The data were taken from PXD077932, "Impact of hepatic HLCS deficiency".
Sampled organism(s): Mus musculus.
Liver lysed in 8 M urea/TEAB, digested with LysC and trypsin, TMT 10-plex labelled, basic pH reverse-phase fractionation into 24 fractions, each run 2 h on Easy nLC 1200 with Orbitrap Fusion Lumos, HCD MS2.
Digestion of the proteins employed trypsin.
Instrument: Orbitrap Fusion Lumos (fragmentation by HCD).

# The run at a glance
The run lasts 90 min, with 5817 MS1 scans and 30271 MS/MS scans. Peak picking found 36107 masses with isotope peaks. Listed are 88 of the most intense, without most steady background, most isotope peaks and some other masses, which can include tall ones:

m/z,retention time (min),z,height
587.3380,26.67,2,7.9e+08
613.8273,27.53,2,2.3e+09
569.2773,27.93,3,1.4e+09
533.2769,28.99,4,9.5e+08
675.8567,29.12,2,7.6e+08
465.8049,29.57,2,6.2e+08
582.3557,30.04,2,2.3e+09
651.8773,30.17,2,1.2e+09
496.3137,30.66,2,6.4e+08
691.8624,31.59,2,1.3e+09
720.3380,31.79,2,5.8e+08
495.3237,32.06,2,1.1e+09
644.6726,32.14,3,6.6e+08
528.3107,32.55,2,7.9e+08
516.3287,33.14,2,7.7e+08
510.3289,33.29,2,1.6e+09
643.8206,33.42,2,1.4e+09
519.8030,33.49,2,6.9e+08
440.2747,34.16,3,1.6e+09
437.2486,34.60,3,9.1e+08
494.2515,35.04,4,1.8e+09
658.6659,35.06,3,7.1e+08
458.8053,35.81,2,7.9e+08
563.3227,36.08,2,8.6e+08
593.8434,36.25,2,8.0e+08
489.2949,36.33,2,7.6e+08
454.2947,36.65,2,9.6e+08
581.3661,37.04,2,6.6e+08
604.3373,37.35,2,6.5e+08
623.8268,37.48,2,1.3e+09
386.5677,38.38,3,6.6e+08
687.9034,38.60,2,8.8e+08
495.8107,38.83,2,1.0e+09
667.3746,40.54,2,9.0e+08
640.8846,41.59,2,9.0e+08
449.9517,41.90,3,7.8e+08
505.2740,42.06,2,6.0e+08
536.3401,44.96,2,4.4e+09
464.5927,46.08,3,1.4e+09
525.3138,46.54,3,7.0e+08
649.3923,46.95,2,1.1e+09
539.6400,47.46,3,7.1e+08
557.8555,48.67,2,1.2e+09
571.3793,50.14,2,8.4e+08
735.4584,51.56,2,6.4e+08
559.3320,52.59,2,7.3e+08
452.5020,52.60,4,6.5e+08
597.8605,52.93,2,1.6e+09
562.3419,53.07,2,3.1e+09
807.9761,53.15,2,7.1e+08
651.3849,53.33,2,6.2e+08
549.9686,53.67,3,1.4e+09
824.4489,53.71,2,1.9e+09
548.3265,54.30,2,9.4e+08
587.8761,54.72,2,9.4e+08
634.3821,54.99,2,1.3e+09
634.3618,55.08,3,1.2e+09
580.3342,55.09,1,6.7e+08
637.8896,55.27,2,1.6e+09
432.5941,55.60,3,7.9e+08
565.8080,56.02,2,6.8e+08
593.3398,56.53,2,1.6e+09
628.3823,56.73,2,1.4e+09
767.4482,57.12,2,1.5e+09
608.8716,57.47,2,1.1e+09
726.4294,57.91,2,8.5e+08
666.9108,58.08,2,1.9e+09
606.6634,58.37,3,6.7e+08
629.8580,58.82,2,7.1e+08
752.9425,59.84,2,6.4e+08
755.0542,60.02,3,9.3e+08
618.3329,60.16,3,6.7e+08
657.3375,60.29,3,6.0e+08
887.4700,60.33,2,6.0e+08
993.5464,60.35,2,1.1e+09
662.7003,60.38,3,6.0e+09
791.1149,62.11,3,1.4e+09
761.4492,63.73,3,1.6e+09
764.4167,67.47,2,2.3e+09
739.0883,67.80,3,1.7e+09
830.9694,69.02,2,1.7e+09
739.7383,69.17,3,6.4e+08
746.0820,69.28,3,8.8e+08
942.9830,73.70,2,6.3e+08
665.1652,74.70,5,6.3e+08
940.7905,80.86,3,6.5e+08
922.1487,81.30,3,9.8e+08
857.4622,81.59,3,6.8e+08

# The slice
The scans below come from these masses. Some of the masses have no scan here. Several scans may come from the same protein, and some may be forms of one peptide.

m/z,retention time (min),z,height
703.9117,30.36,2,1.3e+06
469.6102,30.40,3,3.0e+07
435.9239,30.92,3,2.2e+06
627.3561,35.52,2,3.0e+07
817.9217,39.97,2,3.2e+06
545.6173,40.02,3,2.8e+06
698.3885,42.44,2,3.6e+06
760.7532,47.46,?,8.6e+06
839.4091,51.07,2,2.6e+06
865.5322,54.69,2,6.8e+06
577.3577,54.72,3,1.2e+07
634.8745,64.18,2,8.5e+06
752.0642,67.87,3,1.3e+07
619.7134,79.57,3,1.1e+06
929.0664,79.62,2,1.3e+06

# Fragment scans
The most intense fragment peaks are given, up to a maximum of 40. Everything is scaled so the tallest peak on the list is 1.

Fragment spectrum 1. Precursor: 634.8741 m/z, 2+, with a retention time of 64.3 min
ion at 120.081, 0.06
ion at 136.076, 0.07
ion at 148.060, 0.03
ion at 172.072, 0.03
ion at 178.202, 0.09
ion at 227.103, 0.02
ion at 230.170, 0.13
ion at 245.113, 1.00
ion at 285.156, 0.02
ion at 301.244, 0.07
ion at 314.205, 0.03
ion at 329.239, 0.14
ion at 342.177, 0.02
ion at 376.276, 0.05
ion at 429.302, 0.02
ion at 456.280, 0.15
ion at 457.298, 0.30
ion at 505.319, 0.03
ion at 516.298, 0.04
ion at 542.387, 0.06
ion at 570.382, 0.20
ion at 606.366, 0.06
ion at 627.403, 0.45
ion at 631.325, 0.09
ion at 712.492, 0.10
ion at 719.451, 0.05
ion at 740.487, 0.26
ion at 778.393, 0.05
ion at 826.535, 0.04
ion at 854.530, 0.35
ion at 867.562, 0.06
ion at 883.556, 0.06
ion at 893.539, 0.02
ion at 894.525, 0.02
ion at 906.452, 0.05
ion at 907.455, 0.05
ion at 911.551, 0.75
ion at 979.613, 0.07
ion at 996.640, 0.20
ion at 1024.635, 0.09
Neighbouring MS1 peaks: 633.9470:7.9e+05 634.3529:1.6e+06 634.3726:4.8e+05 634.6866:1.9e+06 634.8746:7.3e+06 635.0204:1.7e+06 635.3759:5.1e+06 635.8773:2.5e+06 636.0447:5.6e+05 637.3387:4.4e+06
Proposed peptides:
* (tmt)-VQLGLNGLPE (firm, 99%)
Peak identities: y1 (148.060), y2 (245.113), b1 (329.239), b2 (457.298), b3 (570.382), b4 (627.403), b5 (740.487), b6 (854.530), b7 (911.551), b8 (1024.635), y2-H2O (227.103), b7-H2O (893.539), b7-NH3 (894.525), a1 (301.244), a2 (429.302), a3 (542.387), a5 (712.492), a6 (826.535), a7 (883.556), a8 (996.640), internal NG (172.072), internal GLN (285.156), internal GLNG (342.177), tag ion (230.170)

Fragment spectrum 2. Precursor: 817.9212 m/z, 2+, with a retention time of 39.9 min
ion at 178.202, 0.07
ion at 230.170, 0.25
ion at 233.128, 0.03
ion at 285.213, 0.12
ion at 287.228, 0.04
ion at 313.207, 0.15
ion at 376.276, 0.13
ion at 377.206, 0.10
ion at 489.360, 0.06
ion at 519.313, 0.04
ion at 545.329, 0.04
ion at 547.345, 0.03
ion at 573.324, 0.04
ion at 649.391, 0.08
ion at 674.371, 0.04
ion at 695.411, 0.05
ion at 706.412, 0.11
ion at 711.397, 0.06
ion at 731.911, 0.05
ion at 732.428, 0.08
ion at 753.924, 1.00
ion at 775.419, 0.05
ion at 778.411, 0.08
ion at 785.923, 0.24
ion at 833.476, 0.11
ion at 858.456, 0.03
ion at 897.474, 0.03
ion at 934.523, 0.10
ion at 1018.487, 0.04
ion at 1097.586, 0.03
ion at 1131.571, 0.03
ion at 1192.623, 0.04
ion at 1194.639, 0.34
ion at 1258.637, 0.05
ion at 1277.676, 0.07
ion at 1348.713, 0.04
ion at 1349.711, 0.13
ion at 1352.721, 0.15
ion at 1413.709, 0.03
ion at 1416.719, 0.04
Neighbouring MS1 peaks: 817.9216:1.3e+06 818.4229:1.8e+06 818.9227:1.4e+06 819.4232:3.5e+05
Proposed peptides:
* (tmt)-M(ox)PYTTM(ox)C(cam)IK(tmt) (good, 90%)
Peak identities: y1 (376.276), y2 (489.360), y3 (649.391), y5 (897.474), y8 (1258.637), b1 (377.206), y4-CH4SO (732.428), y4-H2O (778.411), y5-CH4SO (833.476), y6-CH4SO (934.523), y7-CH4SO (1097.586), y8-CH4SO (1194.639), b3-CH4SO (573.324), b4-CH4SO (674.371), b5-CH4SO (775.419), precursor-CH4SO++ (785.923), tag ion (230.170)

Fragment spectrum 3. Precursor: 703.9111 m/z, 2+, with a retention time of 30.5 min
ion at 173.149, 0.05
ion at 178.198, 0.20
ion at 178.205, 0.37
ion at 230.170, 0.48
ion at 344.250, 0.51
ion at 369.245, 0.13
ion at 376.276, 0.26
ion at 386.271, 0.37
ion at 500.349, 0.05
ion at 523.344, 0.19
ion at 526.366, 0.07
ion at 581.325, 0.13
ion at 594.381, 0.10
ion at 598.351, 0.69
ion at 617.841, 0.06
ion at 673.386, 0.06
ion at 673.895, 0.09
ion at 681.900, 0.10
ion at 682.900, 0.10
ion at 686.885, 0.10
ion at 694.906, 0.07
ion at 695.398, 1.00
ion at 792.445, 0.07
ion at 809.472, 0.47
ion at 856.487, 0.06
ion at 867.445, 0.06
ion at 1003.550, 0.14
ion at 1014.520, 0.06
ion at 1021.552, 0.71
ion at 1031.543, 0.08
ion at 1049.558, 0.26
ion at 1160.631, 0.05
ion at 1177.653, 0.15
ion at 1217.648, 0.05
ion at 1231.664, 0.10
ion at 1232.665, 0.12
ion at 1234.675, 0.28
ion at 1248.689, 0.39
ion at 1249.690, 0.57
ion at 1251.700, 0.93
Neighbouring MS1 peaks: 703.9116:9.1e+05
Proposed peptides:
* (tmt)-RPDNTAFK(tmt) (firm, 99%)
Peak identities: y1 (376.276), y2 (523.344), y3 (594.381), y5 (809.472), y7 (1021.552), b1 (386.271), b3 (598.351), b7 (1031.543), y5-NH3 (792.445), y7-H2O (1003.550), b3-NH3 (581.325), b6-NH3 (867.445), b7-NH3 (1014.520), precursor-H2O++ (694.906), precursor-NH3++ (695.398), tag ion (230.170)

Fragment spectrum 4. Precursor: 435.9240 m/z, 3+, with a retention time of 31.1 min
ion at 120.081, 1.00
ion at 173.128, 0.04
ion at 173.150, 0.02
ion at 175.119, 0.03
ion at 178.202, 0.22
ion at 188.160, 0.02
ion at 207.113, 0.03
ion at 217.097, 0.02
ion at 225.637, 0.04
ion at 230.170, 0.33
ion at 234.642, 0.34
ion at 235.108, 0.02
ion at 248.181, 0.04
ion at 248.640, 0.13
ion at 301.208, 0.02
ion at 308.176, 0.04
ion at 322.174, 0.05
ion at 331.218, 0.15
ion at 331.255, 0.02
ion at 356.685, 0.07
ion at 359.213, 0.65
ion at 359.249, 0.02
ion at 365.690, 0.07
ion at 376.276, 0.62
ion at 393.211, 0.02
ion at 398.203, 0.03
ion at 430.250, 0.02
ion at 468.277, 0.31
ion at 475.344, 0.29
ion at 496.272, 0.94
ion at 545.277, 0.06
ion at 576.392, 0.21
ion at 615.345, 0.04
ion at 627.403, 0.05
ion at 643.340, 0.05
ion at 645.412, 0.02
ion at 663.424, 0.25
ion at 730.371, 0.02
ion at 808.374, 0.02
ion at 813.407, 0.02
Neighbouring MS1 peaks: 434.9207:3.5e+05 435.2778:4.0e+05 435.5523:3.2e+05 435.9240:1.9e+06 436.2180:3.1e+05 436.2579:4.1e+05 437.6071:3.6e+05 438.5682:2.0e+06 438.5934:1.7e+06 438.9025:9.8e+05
Proposed peptides:
* (tmt)-EHFSTVK(tmt) (firm, 99%)
Peak identities: y1 (376.276), y2 (475.344), y3 (576.392), y4 (663.424), b1 (359.213), b2 (496.272), b2++ (248.640), b3 (643.340), b3++ (322.174), b4 (730.371), b4++ (365.690), y1-NH3 (359.249), y4-H2O (645.412), b4-H2O++ (356.685), b5-H2O (813.407), a1 (331.218), a2 (468.277), a3 (615.345), precursor-NH3+++ (430.250), internal FS-CO (207.113), internal FS-H2O (217.097), internal FS (235.108), F immonium (120.081), tag ion (230.170)

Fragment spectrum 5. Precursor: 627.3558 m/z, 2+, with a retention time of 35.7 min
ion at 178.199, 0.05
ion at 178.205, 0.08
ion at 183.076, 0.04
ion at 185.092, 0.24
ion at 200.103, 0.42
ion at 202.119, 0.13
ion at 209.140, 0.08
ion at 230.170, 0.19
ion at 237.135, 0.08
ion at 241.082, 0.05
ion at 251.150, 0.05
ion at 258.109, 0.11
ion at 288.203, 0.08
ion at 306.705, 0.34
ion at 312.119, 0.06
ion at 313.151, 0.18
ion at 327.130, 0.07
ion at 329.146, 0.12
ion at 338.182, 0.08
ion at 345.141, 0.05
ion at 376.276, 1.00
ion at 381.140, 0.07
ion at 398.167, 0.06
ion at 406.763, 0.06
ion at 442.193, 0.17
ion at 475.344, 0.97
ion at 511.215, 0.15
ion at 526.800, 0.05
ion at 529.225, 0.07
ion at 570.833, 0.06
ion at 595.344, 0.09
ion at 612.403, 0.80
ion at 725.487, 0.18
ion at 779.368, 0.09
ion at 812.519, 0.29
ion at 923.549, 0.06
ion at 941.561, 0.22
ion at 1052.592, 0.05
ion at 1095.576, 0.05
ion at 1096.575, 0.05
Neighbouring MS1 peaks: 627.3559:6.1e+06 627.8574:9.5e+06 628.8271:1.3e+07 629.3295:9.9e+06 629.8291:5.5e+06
Proposed peptides:
* (ac)-AAQESLHVK(tmt) (firm, 99%)
Peak identities: y1 (376.276), y2 (475.344), y3 (612.403), y4 (725.487), y5 (812.519), y5++ (406.763), y6 (941.561), y8++ (570.833), b2 (185.092), b3 (313.151), b4 (442.193), b5 (529.225), b7 (779.368), y6-H2O (923.549), y7-NH3 (1052.592), y7-NH3++ (526.800), b5-H2O (511.215), internal AQ (200.103), internal HV-CO (209.140), internal HV (237.135), internal LH (251.150), internal QE (258.109), internal QES-H2O (327.130), internal AQE (329.146), internal SLH (338.182), internal QES (345.141), tag ion (230.170)

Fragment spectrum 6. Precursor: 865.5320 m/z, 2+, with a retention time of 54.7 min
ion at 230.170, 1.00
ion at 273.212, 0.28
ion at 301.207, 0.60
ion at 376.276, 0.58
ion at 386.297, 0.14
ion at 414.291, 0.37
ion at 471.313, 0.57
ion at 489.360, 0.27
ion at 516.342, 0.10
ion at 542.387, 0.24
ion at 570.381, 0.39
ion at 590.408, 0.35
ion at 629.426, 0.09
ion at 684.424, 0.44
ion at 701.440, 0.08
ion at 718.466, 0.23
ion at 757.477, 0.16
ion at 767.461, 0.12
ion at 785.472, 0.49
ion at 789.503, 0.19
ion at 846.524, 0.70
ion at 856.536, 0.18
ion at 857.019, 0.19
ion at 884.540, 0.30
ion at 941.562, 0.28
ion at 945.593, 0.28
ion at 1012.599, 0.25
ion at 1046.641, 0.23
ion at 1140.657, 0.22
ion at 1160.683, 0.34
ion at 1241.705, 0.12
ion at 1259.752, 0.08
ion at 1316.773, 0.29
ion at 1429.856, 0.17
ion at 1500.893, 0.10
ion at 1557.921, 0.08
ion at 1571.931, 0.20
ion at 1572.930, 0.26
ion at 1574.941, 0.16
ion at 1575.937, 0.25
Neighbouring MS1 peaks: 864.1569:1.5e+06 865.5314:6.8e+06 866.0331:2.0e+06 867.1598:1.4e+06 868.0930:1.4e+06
Proposed peptides:
* (tmt)-ALGVNTVGAQTLK(tmt) (firm, 99%)
Peak identities: y1 (376.276), y2 (489.360), y3 (590.408), y4 (718.466), y5 (789.503), y6 (846.524), y7 (945.593), y8 (1046.641), y9 (1160.683), y10 (1259.752), y11 (1316.773), y12 (1429.856), b1 (301.207), b2 (414.291), b3 (471.313), b4 (570.381), b5 (684.424), b6 (785.472), b7 (884.540), b8 (941.562), b9 (1012.599), b10 (1140.657), b11 (1241.705), y4-NH3 (701.440), b6-H2O (767.461), a1 (273.212), a2 (386.297), a4 (542.387), a6 (757.477), precursor-NH3++ (857.019), tag ion (230.170)

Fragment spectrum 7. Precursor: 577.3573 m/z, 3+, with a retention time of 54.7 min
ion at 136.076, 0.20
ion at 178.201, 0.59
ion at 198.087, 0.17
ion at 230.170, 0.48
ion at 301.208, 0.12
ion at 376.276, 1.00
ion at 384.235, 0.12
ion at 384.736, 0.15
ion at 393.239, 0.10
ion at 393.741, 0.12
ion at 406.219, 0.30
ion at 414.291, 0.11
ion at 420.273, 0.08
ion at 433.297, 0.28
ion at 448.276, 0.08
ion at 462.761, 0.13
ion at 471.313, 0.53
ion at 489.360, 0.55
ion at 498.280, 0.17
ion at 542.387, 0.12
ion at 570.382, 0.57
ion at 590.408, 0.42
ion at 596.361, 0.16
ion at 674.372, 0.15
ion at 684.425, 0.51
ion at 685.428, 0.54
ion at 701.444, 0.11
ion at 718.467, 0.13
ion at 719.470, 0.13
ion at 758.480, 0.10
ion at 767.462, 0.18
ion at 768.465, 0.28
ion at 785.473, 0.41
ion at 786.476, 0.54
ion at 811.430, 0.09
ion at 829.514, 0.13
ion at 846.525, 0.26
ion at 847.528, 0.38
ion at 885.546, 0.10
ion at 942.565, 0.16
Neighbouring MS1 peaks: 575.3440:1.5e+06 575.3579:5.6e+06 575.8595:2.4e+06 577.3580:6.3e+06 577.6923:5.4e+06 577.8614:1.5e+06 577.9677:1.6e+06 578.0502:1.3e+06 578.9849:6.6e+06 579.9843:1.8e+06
Same neutral mass as scan 6, at another charge and at about the same time. Shared peaks include scan 6's b4, b5, b6, y1, y2, y3, y4 and y6.
Proposed peptides:
* (tmt)-ALGVNTVGAQTLK(tmt) (firm, 99%)
Peak identities: y1 (376.276), y2 (489.360), y3 (590.408), y4 (718.467), y6 (846.525), b1 (301.208), b2 (414.291), b3 (471.313), b4 (570.382), b5 (684.425), b6 (785.473), y4-NH3 (701.444), b6-H2O (767.462), a4 (542.387), tag ion (230.170)

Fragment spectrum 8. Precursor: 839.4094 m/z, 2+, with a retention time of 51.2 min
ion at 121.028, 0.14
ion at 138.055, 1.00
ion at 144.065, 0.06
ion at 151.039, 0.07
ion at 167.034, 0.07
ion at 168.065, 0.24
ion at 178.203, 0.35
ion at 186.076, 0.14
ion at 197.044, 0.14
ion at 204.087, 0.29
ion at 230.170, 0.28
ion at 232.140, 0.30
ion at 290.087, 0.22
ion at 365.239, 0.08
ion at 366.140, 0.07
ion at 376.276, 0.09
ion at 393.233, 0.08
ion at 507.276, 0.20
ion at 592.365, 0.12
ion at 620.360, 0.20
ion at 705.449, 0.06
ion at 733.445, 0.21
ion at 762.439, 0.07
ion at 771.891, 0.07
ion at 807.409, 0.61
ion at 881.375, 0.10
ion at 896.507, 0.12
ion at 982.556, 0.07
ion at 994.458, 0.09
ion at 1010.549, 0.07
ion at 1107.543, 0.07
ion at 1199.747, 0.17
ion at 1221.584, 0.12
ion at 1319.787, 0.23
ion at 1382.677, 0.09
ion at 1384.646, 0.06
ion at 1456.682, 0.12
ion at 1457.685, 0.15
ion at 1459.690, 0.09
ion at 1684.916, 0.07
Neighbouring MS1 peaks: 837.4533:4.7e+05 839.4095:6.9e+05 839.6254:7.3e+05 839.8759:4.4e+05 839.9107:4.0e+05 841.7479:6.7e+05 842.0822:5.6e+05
Proposed peptides:
* (tmt)-YNIIYNM(ox)SSDGR (firm, 99%)
Peak identities: y2 (232.140), b1 (393.233), b2 (507.276), b3 (620.360), b4 (733.445), b5 (896.507), b6 (1010.549), y8-CH4SO (881.375), y9-CH4SO (994.458), y10-CH4SO (1107.543), y11-CH4SO (1221.584), b10-CH4SO (1382.677), a1 (365.239), a3 (592.365), a4 (705.449), a6 (982.556), precursor-CH4SO++ (807.409), tag ion (230.170)

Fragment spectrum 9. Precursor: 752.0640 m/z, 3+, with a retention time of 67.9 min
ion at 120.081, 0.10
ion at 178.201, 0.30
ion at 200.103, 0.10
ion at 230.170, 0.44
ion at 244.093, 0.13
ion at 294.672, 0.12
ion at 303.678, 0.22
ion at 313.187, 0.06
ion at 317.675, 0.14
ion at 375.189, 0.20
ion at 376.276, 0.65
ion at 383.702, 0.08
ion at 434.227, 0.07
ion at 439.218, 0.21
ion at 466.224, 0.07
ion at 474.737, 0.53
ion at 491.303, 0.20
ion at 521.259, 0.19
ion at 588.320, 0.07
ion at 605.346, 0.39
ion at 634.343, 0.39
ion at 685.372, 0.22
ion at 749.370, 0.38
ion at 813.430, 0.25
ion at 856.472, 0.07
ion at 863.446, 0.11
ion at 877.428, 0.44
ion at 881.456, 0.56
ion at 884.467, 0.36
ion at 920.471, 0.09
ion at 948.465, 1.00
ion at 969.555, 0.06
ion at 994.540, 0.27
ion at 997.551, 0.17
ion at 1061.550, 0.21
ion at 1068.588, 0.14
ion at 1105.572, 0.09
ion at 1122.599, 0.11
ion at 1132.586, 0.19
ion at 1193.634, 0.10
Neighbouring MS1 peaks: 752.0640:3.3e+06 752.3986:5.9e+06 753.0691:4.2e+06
Proposed peptides:
* (tmt)-GM(ox)SIDQALAQLEFNDK(tmt) (firm, 99%)
Peak identities: y1 (376.276), y2 (491.303), y3 (605.346), y5 (881.456), y6 (994.540), y7 (1122.599), y8 (1193.634), b2 (434.227), b3 (521.259), b4 (634.343), b5 (749.370), b6 (877.428), b7 (948.465), b8 (1061.550), b9 (1132.586), y3-NH3 (588.320), y5-H2O (863.446), y7-NH3 (1105.572), b5-CH4SO (685.372), b6-CH4SO (813.430), b7-CH4SO (884.467), b8-CH4SO (997.551), b9-CH4SO (1068.588), a7 (920.471), internal QA (200.103), internal DQ (244.093), internal QAL (313.187), F immonium (120.081), tag ion (230.170)

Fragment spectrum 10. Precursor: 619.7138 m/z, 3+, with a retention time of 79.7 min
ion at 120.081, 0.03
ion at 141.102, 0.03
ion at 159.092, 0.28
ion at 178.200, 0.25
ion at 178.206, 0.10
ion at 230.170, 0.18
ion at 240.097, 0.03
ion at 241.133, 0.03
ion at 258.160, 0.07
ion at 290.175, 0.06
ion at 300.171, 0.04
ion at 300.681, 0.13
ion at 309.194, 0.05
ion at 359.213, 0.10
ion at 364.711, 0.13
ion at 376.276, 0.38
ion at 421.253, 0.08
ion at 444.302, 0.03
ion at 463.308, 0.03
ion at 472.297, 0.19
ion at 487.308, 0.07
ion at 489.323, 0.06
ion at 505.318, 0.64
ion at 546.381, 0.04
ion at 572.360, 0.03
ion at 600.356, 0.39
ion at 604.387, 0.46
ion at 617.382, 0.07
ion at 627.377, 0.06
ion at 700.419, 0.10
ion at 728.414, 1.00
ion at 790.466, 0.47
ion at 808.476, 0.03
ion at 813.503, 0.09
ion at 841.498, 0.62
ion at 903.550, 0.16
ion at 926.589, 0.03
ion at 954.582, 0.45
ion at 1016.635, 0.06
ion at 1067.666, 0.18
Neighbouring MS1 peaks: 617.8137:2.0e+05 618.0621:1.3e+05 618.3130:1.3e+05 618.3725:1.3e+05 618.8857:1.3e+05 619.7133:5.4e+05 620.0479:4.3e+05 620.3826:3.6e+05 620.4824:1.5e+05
Proposed peptides:
* (tmt)-ELQQILIWVEK(tmt) (firm, 99%)
Peak identities: y1 (376.276), y2 (505.318), y3 (604.387), y4 (790.466), y5 (903.550), y6 (1016.635), b1 (359.213), b2 (472.297), b3 (600.356), b4 (728.414), b5 (841.498), b6 (954.582), b7 (1067.666), y2-H2O (487.308), a2 (444.302), a3 (572.360), a4 (700.419), a5 (813.503), a6 (926.589), internal IW (300.171), W immonium (159.092), tag ion (230.170)

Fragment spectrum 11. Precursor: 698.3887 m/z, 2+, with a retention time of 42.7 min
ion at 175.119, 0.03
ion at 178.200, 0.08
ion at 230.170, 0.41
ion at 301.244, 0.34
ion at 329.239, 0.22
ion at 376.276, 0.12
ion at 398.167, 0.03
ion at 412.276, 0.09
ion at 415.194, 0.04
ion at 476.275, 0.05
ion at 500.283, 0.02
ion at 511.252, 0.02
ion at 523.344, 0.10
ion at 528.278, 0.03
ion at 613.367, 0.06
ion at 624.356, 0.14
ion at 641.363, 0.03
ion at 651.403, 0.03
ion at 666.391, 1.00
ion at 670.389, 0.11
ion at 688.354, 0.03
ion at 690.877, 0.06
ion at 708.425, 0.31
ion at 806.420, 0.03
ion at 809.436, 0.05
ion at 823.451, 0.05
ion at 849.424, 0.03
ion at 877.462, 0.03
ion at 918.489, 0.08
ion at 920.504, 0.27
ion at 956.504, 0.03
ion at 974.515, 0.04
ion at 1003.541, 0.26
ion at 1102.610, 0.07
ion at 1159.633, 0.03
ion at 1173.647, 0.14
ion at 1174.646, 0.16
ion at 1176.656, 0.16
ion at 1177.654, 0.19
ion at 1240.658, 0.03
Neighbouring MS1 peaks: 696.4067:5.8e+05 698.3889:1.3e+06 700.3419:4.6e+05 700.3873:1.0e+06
Proposed peptides:
* (tmt)-VM(ox)PDGQFK(tmt) (firm, 99%)
Peak identities: y1 (376.276), y2 (523.344), y3 (651.403), y4 (708.425), y5 (823.451), y6 (920.504), b1 (329.239), b2 (476.275), b4 (688.354), y5-NH3 (806.420), y7-CH4SO (1003.541), b2-CH4SO (412.276), b4-CH4SO (624.356), b6-CH4SO (809.436), b7-CH4SO (956.504), a1 (301.244), precursor-CH4SO++ (666.391), internal PDGQ (398.167), tag ion (230.170)

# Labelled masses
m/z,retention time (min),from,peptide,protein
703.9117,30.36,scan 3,(tmt)-RPDNTAFK(tmt),Tmem30a
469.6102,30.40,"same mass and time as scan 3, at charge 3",(tmt)-RPDNTAFK(tmt),Tmem30a
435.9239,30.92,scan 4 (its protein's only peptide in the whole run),(tmt)-EHFSTVK(tmt),Tsn (rests on one peptide)
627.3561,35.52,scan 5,(ac)-AAQESLHVK(tmt),Sds
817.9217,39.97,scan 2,(tmt)-M(ox)PYTTM(ox)C(cam)IK(tmt),Cyp4a14 (or a close relative)
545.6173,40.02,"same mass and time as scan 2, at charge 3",(tmt)-M(ox)PYTTM(ox)C(cam)IK(tmt),Cyp4a14 (or a close relative)
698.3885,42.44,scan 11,(tmt)-VM(ox)PDGQFK(tmt),Prdx1
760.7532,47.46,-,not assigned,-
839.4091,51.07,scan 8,(tmt)-YNIIYNM(ox)SSDGR,Cyp4a14
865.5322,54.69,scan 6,(tmt)-ALGVNTVGAQTLK(tmt),Sds
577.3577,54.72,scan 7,(tmt)-ALGVNTVGAQTLK(tmt),Sds
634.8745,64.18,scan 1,(tmt)-VQLGLNGLPE,Sds
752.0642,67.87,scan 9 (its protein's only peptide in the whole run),(tmt)-GM(ox)SIDQALAQLEFNDK(tmt),Mrpl22 (rests on one peptide)
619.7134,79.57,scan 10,(tmt)-ELQQILIWVEK(tmt),Cyp4a14
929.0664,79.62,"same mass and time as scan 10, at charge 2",(tmt)-ELQQILIWVEK(tmt),Cyp4a14

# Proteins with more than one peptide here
- Scans 1, 5, 6 and 7: 3 peptides of L-serine dehydratase/L-threonine deaminase (Sds, Q8VBT2). These scans cover residues 2-10, 222-234 and 318-327 of its 327 residues.
- Scans 2, 8 and 10: 3 peptides of Cytochrome P450 4A14 (Cyp4a14, O35728). These scans cover residues 68-78, 236-247 and 366-374 of its 507 residues. 1 of the peptides could also come from a close relative.